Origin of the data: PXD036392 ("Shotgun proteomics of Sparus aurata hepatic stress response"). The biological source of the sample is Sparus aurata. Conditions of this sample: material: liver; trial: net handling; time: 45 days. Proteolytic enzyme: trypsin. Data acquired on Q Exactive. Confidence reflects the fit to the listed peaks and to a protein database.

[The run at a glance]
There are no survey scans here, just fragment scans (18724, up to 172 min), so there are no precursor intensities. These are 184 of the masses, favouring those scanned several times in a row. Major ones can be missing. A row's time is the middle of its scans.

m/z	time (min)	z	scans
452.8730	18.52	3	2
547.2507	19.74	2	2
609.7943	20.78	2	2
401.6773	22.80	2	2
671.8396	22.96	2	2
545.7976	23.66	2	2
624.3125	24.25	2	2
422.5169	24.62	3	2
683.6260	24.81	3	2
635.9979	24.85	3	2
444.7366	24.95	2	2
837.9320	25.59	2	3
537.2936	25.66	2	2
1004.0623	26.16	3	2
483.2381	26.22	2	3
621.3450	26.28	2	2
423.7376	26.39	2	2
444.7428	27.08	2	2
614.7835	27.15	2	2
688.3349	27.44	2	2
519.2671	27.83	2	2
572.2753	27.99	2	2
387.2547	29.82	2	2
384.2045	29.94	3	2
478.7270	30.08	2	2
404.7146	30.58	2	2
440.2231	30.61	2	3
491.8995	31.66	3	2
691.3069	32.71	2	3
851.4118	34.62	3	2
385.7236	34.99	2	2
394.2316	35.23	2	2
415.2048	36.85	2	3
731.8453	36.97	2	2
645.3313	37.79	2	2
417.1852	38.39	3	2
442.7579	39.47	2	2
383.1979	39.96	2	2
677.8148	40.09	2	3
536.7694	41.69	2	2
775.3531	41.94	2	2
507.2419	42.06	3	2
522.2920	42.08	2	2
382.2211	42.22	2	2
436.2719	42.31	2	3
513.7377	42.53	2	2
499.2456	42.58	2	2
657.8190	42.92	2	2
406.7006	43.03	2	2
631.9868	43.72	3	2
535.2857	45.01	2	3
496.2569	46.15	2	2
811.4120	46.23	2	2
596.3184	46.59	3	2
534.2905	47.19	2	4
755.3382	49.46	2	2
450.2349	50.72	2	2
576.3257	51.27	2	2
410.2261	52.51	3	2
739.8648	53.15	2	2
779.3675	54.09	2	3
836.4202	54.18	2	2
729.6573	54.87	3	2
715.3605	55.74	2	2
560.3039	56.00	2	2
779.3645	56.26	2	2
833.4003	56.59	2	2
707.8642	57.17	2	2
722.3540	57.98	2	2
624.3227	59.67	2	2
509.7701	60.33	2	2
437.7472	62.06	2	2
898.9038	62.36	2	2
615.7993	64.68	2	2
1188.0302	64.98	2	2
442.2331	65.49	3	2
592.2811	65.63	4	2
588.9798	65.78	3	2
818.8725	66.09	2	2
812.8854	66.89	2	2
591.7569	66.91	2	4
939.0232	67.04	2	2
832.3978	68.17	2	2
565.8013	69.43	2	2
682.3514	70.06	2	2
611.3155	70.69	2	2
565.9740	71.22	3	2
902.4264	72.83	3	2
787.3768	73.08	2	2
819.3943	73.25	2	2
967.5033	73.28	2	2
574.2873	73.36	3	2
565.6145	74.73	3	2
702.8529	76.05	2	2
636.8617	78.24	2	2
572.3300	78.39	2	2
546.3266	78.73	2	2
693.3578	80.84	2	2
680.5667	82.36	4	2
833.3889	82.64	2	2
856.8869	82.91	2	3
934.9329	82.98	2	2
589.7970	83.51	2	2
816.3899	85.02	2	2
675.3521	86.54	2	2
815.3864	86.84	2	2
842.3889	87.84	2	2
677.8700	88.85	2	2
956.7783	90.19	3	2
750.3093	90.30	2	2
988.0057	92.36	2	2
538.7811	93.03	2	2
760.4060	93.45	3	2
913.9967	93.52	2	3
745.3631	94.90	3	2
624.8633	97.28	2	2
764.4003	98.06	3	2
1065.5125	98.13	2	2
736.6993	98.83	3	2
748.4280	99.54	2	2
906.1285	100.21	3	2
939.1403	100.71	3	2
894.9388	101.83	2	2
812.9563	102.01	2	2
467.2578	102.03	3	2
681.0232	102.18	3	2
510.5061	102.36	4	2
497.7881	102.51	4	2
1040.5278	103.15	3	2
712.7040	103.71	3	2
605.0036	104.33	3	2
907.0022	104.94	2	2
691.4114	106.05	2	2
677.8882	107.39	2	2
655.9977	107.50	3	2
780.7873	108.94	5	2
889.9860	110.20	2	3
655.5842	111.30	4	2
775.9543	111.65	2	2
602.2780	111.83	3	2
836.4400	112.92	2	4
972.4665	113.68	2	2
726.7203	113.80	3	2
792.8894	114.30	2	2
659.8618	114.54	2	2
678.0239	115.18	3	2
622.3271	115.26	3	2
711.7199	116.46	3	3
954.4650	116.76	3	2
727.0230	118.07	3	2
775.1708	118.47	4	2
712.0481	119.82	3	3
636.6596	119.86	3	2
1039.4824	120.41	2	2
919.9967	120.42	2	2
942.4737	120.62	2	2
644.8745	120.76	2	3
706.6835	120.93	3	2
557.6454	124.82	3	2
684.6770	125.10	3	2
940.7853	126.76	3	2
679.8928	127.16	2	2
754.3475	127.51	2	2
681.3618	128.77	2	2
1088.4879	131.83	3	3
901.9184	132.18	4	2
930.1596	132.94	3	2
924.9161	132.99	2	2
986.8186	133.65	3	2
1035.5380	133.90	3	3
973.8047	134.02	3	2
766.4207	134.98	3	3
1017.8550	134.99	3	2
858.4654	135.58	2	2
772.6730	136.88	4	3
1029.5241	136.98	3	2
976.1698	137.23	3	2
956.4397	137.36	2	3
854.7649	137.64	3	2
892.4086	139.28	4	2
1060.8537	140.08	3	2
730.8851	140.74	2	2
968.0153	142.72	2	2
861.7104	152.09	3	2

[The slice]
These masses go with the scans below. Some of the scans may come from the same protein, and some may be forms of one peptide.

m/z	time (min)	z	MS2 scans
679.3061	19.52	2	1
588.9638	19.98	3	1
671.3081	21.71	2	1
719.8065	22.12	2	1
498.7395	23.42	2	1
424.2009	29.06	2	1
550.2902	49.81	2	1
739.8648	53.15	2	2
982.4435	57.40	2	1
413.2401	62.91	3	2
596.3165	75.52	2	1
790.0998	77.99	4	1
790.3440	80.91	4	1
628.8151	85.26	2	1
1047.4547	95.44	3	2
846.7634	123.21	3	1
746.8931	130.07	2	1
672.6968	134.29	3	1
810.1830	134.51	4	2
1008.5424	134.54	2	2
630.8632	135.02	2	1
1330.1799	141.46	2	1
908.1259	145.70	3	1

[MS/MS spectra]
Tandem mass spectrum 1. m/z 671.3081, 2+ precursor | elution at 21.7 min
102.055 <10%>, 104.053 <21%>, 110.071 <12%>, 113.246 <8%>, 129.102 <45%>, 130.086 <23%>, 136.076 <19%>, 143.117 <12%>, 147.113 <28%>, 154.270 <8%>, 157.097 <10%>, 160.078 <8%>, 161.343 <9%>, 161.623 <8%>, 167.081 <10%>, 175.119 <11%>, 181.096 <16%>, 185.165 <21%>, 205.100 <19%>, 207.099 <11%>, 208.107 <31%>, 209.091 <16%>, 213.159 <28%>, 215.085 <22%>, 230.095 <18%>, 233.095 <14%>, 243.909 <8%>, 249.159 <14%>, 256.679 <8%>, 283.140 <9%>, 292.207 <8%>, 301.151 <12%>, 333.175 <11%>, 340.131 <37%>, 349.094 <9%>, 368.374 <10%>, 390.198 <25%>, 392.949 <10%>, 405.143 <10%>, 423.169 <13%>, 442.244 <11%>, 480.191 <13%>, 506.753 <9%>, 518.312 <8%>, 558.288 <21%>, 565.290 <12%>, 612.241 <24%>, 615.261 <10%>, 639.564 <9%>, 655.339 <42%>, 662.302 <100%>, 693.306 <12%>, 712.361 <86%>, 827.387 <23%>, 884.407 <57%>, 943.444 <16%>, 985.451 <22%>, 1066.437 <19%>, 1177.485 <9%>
Labelled peaks:
662.302  prec-H2O^2+
712.361  y8
884.407  y10
129.102  y1-H2O
655.339  y7
340.131  b3-NH3
208.107  b2-H2O
147.113  y1
390.198  y4
612.241  b6-H2O
130.086  y1-NH3
827.387  y9
985.451  y11
215.085  int. MT-H2O
104.053  immonium M
558.288  y6
205.100  int. MT-CO
209.091  b2-NH3
233.095  int. MT
333.175  y3
405.143  int. MTGD
102.055  immonium E
283.140  int. PAGG
1177.485  b13-H2O
Putative peptide: QPMTGDGPPAGGEK
Probability: 99%

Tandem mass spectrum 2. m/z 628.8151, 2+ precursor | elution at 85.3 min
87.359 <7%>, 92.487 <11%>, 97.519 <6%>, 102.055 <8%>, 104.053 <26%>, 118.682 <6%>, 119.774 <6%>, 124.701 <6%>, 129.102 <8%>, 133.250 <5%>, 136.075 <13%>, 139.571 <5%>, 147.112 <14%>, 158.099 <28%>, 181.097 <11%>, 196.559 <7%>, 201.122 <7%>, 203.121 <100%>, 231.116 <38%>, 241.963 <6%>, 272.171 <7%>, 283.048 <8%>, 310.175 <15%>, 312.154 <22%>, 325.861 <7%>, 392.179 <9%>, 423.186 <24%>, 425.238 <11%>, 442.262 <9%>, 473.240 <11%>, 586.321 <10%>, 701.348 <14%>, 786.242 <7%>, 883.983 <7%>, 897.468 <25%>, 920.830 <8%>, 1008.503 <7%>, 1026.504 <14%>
Labelled peaks:
203.121  a2
231.116  b2
104.053  immonium M
897.468  y7
312.154  int. PVD
310.175  y2
701.348  y5
147.112  y1
1026.504  y8
136.075  immonium Y
473.240  y3
425.238  int. VEPV
586.321  y4
392.179  int. DLY
129.102  y1-H2O
102.055  immonium E
1008.503  y8-H2O
Putative peptide: MVEPVDLYYK
Probability: 99%

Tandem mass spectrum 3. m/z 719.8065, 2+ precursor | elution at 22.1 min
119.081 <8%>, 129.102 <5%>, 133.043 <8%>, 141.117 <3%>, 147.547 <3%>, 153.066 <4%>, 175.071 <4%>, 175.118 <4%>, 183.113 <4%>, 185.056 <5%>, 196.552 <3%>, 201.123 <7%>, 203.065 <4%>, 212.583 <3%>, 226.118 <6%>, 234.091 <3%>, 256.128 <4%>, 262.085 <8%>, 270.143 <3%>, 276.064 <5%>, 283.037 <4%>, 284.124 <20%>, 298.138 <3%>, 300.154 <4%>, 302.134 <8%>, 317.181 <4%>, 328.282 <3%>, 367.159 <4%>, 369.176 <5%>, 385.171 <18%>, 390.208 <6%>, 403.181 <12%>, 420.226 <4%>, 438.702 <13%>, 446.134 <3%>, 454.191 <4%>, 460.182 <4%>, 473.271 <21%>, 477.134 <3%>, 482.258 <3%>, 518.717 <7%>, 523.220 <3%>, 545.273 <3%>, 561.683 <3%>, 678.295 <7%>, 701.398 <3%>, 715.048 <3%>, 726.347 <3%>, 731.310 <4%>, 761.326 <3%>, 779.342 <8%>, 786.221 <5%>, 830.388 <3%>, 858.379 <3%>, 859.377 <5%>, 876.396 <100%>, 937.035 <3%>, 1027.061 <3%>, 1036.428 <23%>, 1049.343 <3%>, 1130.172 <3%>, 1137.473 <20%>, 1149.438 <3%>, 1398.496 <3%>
Labelled peaks:
876.396  y8
1036.428  y9
1137.473  y10
284.124  b3-H2O
385.171  b4-H2O
438.702  y8^2+
403.181  b4
262.085  int. TC(+57.02)
779.342  y7
302.134  b3
133.043  immonium C(cam)
518.717  y9^2+
678.295  y6
201.123  int. VT
390.208  y4
185.056  b2-H2O
859.377  y8-NH3
203.065  b2
183.113  int. VT-H2O
175.118  y1
175.071  a2
460.182  int. TC(+57.02)PT
858.379  y8-H2O
234.091  int. TC(+57.02)-CO
Putative peptide: DSVTC(+57.02)PTC(+57.02)QGTGR
Probability: 99%

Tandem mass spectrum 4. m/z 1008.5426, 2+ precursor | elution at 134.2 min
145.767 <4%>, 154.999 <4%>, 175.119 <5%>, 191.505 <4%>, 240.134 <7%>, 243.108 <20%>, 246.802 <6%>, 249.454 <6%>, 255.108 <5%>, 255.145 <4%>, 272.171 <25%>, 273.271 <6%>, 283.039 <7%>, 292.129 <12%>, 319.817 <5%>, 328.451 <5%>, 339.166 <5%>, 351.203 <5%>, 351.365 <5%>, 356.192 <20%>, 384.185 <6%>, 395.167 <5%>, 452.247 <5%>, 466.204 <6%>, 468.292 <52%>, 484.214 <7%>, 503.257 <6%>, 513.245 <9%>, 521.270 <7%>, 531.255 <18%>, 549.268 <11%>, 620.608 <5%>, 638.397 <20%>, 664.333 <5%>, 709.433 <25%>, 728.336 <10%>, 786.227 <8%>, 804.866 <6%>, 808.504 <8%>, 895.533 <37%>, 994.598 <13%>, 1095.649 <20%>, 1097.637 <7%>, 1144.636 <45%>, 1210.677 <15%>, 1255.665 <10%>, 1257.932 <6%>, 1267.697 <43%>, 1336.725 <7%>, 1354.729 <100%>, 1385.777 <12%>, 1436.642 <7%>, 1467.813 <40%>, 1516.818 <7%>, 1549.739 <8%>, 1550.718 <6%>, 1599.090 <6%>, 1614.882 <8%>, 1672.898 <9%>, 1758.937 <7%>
Labelled peaks:
1354.729  y14
468.292  y4
1267.697  y13
1467.813  y15
895.533  y9
709.433  y7
272.171  y2
1095.649  y11
638.397  y6
531.255  b6-H2O
1210.677  y12
994.598  y10
292.129  int. SGF
549.268  b6
1614.882  y16
808.504  y8
240.134  b3-H2O
1758.937  y18
1336.725  y14-H2O
521.270  a6
384.185  b5-H2O
175.119  y1
255.145  y2-NH3
Putative peptide: GSLSGFISGDTVSVAGLPVPR
Probability: 99%
Probable second peptide in the scan: AGGSASAMLQPLLDNQIGFK (2+), giving y3 351.203, y10 1144.636, y12 1385.777, y13 1516.818

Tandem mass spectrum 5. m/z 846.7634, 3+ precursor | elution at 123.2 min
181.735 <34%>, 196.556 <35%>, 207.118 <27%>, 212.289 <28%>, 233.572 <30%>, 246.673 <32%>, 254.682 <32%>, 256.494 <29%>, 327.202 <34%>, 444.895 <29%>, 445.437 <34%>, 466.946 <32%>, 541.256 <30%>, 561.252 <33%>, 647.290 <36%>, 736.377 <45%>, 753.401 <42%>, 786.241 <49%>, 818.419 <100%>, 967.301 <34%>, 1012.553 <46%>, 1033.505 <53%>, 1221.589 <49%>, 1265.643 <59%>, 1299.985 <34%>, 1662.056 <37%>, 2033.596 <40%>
Labelled peaks:
818.419  y7
1033.505  y10
1221.589  y12
736.377  b6-NH3
753.401  b6
Putative peptide: QLLHNFPPEQLTSSGAPFWSGPK
Probability: 60%

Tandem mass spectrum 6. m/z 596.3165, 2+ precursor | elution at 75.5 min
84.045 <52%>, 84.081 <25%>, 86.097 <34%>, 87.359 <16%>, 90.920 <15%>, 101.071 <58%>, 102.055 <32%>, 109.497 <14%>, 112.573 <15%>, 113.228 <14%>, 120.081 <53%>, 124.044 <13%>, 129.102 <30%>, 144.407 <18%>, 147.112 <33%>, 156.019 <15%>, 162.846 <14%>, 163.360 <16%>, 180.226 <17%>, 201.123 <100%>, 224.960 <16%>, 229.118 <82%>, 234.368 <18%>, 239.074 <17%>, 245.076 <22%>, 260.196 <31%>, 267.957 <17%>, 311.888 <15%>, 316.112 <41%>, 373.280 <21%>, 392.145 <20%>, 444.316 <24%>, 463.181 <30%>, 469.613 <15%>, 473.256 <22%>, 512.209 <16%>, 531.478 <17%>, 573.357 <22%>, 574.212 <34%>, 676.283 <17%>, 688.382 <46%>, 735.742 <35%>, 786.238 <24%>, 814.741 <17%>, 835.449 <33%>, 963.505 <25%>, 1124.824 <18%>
Labelled peaks:
201.123  a2
229.118  b2
101.071  immonium Q
120.081  immonium F
84.045  immonium E-H2O
688.382  y6
316.112  int. DEA
86.097  immonium L/I
835.449  y7
147.112  y1
102.055  immonium E
260.196  y2
129.102  y1-H2O
463.181  int. FDEA
963.505  y8
84.081  immonium K-NH3
444.316  y4
573.357  y5
245.076  int. DE
473.256  y8-H2O^2+
373.280  y3
392.145  int. FDE
Putative peptide: VEQFDEALIK
Probability: 99%

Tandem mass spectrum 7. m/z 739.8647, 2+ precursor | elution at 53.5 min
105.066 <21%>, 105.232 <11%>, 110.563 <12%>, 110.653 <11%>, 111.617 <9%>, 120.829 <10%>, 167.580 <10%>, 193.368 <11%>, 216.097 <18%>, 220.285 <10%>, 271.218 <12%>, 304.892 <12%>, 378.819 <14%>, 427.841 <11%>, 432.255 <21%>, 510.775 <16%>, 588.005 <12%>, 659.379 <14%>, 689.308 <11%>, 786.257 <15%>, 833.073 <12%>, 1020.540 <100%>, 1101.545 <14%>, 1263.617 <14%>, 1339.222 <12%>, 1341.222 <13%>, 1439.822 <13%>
Labelled peaks:
1020.540  y9
432.255  y4
216.097  b2
510.775  y9^2+
659.379  y6
1263.617  y12
Putative peptide: SQGGEPTYNITVGR
Probability: 90%

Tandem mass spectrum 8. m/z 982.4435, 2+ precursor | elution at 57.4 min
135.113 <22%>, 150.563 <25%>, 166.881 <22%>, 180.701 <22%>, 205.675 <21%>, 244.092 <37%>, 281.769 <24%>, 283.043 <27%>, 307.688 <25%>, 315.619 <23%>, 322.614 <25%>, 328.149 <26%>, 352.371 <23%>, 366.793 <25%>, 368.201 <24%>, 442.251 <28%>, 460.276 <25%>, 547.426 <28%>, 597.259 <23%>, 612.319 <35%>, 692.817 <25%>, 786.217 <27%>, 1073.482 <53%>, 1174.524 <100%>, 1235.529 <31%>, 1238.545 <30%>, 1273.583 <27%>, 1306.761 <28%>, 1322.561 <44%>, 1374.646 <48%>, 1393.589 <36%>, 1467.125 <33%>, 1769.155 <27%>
Labelled peaks:
1174.524  y10
1073.482  y9
1374.646  y12
612.319  y5
1273.583  y11
328.149  int. PTE
Putative peptide: DFPTETVTTC(+57.02)EANSVHR
Probability: 90%

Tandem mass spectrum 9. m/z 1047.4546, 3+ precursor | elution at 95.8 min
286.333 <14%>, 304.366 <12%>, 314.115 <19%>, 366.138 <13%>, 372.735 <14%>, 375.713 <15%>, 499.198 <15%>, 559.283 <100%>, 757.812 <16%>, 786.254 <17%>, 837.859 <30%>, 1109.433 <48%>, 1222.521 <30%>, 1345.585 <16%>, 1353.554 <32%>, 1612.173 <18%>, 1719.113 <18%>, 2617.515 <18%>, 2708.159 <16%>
Labelled peaks:
559.283  y6
1109.433  y11
1353.554  y13
1222.521  y12
837.859  b16^2+
314.115  b3
1345.585  b12
499.198  b5
Putative peptide: C(+39.99)GLANPHTTHC(+57.02)LGSGQIMISC(+57.02)MGDPSGNGK
Probability: 40%

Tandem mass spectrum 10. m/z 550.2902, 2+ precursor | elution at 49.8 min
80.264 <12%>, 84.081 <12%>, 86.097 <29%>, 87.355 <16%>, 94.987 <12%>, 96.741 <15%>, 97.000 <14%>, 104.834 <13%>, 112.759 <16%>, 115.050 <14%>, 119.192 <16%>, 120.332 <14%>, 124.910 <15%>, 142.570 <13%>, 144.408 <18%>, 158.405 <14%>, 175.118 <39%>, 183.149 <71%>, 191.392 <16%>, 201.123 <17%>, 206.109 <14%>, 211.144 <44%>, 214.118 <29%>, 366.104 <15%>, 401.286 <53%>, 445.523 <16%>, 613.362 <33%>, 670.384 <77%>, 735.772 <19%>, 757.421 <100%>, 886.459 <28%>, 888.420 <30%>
Labelled peaks:
757.421  y7
670.384  y6
401.286  y3
175.118  y1
613.362  y5
214.118  b3
86.097  immonium L/I
886.459  y8
115.050  b2
Putative peptide: GGVESGPDLIR
Probability: 99%

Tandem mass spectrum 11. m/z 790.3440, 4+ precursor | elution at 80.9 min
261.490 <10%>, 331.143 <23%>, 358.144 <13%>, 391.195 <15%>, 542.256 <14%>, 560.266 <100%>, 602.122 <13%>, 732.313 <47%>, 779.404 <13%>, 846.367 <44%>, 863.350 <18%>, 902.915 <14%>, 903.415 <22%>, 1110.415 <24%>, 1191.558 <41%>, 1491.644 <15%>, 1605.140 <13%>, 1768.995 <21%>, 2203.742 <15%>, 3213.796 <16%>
Labelled peaks:
560.266  y6
732.313  y8
846.367  b16^2+
1110.415  y11
331.143  b3
903.415  b17^2+ M+1
863.350  y9
902.915  b17^2+
542.256  y6-H2O
358.144  y8-NH3^2+
Putative peptide: C(+57.02)GLANPHTTHC(+57.02)LGSGQIMISC(+57.02)MGDPSGN(+0.98)GK
Probability: 55%

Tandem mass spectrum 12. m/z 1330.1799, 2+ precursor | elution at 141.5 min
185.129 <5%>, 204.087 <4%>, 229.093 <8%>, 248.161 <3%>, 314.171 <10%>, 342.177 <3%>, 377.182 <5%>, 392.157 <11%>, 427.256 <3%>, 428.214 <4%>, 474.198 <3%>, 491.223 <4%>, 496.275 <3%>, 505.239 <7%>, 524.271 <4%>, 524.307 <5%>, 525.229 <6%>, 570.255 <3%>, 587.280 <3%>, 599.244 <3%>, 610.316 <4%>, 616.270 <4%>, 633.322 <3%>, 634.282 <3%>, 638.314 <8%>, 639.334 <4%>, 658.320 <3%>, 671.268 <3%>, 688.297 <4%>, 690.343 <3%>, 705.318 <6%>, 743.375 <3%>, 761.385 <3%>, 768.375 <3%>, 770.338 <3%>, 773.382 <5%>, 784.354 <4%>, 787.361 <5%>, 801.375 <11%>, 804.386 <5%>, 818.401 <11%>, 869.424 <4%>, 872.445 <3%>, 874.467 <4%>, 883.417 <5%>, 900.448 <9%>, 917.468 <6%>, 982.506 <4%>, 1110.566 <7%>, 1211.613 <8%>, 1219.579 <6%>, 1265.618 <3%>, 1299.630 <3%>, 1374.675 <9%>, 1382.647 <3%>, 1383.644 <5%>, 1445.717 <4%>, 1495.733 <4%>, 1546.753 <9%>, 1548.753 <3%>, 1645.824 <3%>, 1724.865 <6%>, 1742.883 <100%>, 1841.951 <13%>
Labelled peaks:
1742.883  y16
1841.951  y17
818.401  b7
392.157  int. NNY
801.375  b7-NH3
314.171  b3
1546.753  y14
1374.675  y12
900.448  b8-NH3
229.093  int. NN
1211.613  y11
638.314  b6-NH3
1110.566  y10
505.239  int. LNNY
917.468  b8
1724.865  y16-H2O
377.182  int. NYV
524.307  y4
185.129  b2
491.223  int. NNYV
982.506  y8
869.424  y7
428.214  int. AELN
524.271  b5-NH3
639.334  y5
1445.717  y13
768.375  y6
248.161  y2
427.256  b4
342.177  int. LNN
1645.824  y15
633.322  int. PVTAYT
Putative peptide: LAELNNYVPVTAYTGALTEDYITK
Probability: 99%

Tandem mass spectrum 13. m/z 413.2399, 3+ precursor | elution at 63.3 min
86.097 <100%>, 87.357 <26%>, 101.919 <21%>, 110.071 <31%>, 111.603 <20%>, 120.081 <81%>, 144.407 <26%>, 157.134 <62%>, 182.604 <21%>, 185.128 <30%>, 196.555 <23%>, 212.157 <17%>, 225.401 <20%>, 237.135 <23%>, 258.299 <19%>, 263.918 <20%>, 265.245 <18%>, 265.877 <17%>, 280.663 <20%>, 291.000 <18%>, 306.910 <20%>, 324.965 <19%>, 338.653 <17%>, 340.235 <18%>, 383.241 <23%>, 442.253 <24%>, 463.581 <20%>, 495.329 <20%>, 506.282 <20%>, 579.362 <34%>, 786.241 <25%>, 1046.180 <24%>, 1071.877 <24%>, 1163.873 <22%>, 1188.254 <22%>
Labelled peaks:
86.097  immonium L/I
120.081  immonium F
157.134  a2
579.362  y5
110.071  immonium H
185.128  b2
383.241  y3
Putative peptide: ALVGGFNPVHVK
Probability: 90%

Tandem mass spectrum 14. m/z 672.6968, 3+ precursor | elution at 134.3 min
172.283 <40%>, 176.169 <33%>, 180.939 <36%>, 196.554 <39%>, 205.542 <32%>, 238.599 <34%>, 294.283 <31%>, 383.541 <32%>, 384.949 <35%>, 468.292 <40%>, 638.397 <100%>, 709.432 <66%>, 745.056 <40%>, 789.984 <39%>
The same neutral mass as scan 4, in a different charge state and at about the same time. The peaks in common include scan 4's y4, y6 and y7.
Labelled peaks:
638.397  y6
709.432  y7
468.292  y4
Putative peptide: GSLSGFISGDTVSVAGLPVPR
Probability: 60%

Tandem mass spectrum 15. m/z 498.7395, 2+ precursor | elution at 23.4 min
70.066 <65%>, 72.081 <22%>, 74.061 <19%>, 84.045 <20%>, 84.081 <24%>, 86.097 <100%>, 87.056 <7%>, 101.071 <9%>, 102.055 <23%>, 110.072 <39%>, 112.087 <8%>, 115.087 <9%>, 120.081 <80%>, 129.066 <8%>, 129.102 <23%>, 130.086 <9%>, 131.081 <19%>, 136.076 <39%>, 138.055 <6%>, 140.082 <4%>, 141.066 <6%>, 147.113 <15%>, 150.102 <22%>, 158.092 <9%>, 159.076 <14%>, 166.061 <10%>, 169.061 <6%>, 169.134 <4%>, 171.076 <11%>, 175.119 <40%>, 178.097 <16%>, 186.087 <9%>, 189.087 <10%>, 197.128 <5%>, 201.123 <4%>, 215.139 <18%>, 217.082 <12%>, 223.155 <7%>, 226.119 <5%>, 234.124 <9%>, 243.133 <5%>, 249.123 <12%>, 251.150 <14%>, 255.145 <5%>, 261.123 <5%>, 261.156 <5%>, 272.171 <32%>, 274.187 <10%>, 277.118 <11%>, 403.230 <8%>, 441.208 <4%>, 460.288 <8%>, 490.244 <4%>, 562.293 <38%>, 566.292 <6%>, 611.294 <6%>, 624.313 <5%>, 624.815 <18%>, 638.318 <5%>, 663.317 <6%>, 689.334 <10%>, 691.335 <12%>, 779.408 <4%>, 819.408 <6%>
Labelled peaks:
120.081  immonium F
175.119  y1
562.293  y6
102.055  immonium E
84.045  immonium E-H2O
74.061  immonium T
131.081  a2
159.076  b2
691.335  y7
158.092  y1-NH3
112.087  immonium R-NH3
141.066  b2-H2O
Putative peptide: SAFEGATSAR
Probability: 90%

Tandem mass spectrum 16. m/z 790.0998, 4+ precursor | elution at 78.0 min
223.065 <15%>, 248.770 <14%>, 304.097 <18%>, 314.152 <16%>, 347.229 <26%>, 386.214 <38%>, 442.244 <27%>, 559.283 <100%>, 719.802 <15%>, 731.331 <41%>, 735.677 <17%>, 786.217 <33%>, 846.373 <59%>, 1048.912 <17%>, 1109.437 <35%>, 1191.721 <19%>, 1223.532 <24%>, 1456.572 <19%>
Labelled peaks:
559.283  y6
846.373  b16^2+
731.331  y8
1109.437  y11
304.097  int. MGD
Putative peptide: C(+57.02)GLANPHTTHC(+57.02)LGSGQIMISC(+57.02)MGDPSGNGK
Probability: 60%

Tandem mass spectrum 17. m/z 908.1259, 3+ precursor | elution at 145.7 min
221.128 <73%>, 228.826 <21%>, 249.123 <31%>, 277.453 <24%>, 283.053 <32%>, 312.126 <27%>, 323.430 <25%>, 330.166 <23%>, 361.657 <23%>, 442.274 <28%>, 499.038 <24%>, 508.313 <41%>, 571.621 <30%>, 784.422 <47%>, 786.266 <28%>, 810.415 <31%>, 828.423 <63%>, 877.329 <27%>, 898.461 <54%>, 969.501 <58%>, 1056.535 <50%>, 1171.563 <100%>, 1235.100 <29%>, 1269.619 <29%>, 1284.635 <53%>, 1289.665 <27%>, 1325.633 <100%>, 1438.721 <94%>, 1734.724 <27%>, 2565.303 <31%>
Labelled peaks:
1171.563  y10
1325.633  b12
1438.721  b13
221.128  a2
828.423  b7
969.501  y8
898.461  y7
1284.635  y11
1056.535  y9
784.422  y6
508.313  y4
810.415  b7-H2O
249.123  b2
330.166  int. TLD
Putative peptide: FTLDLTHPVEDGILDSANFETFLK
Probability: 90%

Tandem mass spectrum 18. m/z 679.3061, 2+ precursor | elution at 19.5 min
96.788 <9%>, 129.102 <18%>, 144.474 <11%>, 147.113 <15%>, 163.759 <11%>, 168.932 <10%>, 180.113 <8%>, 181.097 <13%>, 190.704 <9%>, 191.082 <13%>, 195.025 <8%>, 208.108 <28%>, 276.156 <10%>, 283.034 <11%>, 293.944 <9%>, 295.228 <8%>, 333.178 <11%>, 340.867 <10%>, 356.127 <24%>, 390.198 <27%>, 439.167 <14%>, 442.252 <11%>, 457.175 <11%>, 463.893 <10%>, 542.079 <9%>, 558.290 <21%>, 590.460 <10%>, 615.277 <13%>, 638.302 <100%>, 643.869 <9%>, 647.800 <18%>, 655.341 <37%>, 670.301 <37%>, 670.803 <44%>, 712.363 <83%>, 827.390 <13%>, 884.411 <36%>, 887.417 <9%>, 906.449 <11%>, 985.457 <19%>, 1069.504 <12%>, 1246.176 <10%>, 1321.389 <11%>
Relative to scan 1, this peptide measures about 16.00 Da heavier. Recurring here: scan 1's y3, y4, y6, y7, y8, y9, y10 and y11.
Labelled peaks:
712.363  y8
670.803  prec-H2O^2+ M+1
655.341  y7
670.301  prec-H2O^2+
884.411  y10
208.108  b2-H2O
390.198  y4
356.127  b3-NH3
558.290  y6
985.457  y11
129.102  y1-H2O
147.113  y1
615.277  y13^2+
827.390  y9
333.178  y3
457.175  b4-NH3
276.156  y2
Putative peptide: QPM(+15.99)TGDGPPAGGEK
Probability: 99%

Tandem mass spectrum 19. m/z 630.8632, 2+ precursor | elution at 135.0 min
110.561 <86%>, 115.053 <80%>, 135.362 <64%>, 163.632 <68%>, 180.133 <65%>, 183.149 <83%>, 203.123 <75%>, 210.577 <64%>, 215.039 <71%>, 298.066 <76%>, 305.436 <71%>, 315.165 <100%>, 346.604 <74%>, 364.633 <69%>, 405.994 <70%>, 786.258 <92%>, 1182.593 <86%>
Labelled peaks:
315.165  b3
Putative peptide: SLNC(+57.02)RLKTLR
Probability: 60%

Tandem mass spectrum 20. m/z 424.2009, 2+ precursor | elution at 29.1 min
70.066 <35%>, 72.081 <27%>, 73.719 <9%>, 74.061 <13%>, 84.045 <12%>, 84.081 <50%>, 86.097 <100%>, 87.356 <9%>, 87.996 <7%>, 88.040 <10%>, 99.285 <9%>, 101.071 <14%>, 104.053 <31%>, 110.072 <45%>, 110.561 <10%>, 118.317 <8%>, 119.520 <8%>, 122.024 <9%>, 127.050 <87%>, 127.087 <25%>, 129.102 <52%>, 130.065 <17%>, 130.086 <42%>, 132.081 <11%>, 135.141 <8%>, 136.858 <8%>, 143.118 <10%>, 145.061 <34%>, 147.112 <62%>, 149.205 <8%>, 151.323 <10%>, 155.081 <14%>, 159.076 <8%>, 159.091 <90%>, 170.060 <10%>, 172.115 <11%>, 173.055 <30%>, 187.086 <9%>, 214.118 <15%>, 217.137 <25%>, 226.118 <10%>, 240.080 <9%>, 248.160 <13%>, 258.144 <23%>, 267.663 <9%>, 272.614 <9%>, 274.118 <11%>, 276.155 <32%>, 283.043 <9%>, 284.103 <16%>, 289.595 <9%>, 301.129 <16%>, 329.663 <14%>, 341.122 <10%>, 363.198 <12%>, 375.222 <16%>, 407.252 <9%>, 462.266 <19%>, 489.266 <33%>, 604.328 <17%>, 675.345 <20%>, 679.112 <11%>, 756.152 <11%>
Labelled peaks:
159.091  immonium W
147.112  y1
129.102  y1-H2O
84.081  immonium K-NH3
130.086  y1-NH3
145.061  a2
489.266  y4
276.155  y2
173.055  b2
72.081  immonium V
258.144  y2-H2O
675.345  y5
375.222  y3
329.663  y5-NH3^2+
84.045  immonium E-H2O
88.040  immonium D
341.122  b3-H2O
Putative peptide: GDWNVEK
Probability: 90%

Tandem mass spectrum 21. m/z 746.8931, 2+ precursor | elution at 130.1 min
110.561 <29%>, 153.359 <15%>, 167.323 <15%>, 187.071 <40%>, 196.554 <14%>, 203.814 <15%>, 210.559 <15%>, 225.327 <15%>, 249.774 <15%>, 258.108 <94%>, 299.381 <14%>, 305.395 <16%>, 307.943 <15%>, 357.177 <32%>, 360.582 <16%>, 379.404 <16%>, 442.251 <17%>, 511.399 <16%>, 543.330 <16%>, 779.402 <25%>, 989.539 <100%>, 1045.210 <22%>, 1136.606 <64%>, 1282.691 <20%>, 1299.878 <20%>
Labelled peaks:
989.539  y8
258.108  b3
1136.606  y9
187.071  b2
357.177  b4
779.402  y6
Putative peptide: DAAVFPIQVEFTR
Probability: 90%

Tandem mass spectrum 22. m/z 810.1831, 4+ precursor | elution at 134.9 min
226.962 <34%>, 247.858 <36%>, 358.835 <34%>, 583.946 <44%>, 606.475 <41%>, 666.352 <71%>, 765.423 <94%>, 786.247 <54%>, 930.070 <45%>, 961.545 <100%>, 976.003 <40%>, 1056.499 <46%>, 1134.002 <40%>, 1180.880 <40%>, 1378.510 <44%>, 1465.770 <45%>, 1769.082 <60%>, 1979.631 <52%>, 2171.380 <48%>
Labelled peaks:
961.545  y9
765.423  y7
666.352  y6
1465.770  b13
Putative peptide: KPIHLSFDIDAIDPSVTPATGTPVVGGLTYR
Probability: 60%

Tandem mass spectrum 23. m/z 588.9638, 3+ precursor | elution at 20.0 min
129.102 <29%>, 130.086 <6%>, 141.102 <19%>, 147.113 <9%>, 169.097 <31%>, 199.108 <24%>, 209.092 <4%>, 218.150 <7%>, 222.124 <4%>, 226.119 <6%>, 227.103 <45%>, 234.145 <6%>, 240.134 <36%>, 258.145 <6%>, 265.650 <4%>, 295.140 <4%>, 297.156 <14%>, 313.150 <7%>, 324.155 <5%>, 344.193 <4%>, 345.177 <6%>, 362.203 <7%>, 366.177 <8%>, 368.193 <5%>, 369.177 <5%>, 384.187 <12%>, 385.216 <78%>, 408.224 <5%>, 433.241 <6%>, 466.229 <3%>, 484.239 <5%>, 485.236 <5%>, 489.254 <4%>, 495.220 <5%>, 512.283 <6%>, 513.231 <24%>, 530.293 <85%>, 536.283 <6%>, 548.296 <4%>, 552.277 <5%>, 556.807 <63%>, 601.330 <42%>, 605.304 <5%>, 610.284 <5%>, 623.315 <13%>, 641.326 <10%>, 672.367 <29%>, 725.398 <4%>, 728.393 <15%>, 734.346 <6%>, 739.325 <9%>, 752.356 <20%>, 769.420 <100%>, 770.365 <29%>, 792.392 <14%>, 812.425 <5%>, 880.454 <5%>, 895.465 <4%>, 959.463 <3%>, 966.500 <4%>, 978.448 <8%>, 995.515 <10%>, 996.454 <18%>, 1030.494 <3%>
Labelled peaks:
769.420  y8
530.293  y5
385.216  y8^2+
227.103  int. EP
601.330  y6
240.134  b2-H2O
169.097  b3-H2O^2+
672.367  y7
129.102  y1-H2O
770.365  b8
199.108  int. EP-CO
513.231  int. PAGSAE
752.356  b8-H2O
996.454  b10
297.156  int. PAQ
623.315  b7-H2O
384.187  int. PAQS
641.326  b7
995.515  y10
147.113  y1
978.448  b10-H2O
313.150  int. PAGS
362.203  y3
345.177  y3-NH3
226.119  int. PAG
258.145  b2
512.283  y5-H2O
234.145  y2
433.241  y4
536.283  int. PAAPAQ
130.086  y1-NH3
408.224  b4-H2O
880.454  y9-H2O
324.155  int. PEP
368.193  int. APAQ
369.177  int. EPAA
552.277  b6-H2O
265.650  y5^2+
344.193  y3-H2O
209.092  int. EP-H2O
489.254  y10-H2O^2+
466.229  b5-NH3
Putative peptide: EKPAGSAEPEPAAPAQSK
Probability: 99%

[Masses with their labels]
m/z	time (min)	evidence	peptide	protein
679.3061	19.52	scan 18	QPM(+15.99)TGDGPPAGGEK	Solute carrier family 3 member 2a (A0A671YZB2)
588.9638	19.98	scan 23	EKPAGSAEPEPAAPAQSK	EIF3G
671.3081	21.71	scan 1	QPMTGDGPPAGGEK	Solute carrier family 3 member 2a (A0A671YZB2)
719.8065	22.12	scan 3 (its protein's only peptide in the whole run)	DSVTC(+57.02)PTC(+57.02)QGTGR	TMEM106B (rests on one peptide)
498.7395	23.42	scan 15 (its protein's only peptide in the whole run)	SAFEGATSAR	Nucleolin-like (A0A671XDQ5) (rests on one peptide)
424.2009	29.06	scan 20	GDWNVEK	SELENBP1
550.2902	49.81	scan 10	GGVESGPDLIR	ARG1
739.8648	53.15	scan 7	SQGGEPTYNITVGR	pfn2
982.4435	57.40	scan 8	DFPTETVTTC(+57.02)EANSVHR	SUEL-type lectin domain-containing protein (A0A671U3B8)
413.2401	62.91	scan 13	ALVGGFNPVHVK	SELENBP1
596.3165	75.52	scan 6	VEQFDEALIK	uba1
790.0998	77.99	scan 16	C(+57.02)GLANPHTTHC(+57.02)LGSGQIMISC(+57.02)MGDPSGNGK (uncertain)	SELENBP1, if the peptide is right
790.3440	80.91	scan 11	C(+57.02)GLANPHTTHC(+57.02)LGSGQIMISC(+57.02)MGDPSGN(+0.98)GK (uncertain)	SELENBP1, if the peptide is right
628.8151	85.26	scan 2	MVEPVDLYYK	SELENBP1
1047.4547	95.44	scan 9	C(+39.99)GLANPHTTHC(+57.02)LGSGQIMISC(+57.02)MGDPSGNGK (only a guess)	SELENBP1, if the peptide is right
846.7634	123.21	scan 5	QLLHNFPPEQLTSSGAPFWSGPK (uncertain)	uba1, if the peptide is right
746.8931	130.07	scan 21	DAAVFPIQVEFTR	HYOU1
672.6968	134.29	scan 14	GSLSGFISGDTVSVAGLPVPR (uncertain)	napsa, if the peptide is right
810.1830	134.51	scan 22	KPIHLSFDIDAIDPSVTPATGTPVVGGLTYR (uncertain)	ARG1, if the peptide is right
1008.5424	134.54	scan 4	GSLSGFISGDTVSVAGLPVPR	napsa
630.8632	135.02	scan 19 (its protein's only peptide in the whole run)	SLNC(+57.02)RLKTLR (uncertain)	NACHT domain-containing protein (A0A671WWZ6), if the peptide is right (rests on one peptide)
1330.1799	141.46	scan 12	LAELNNYVPVTAYTGALTEDYITK	uba1
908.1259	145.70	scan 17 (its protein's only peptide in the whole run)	FTLDLTHPVEDGILDSANFETFLK	RPL22L1 (rests on one peptide)

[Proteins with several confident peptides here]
- Scans 2, 13 and 20: 3 peptides of Methanethiol oxidase (SELENBP1, A0A671U4Y0). These scans cover residues 121-130, 209-220 and 284-290 of its 460 residues. Scans 9, 11 and 16 may belong here too.
- Scans 6 and 12: 2 peptides of E1 ubiquitin-activating enzyme (uba1, A0A671UQN0). These scans cover residues 168-191 and 408-417 of its 1090 residues. Scan 5 may belong here too.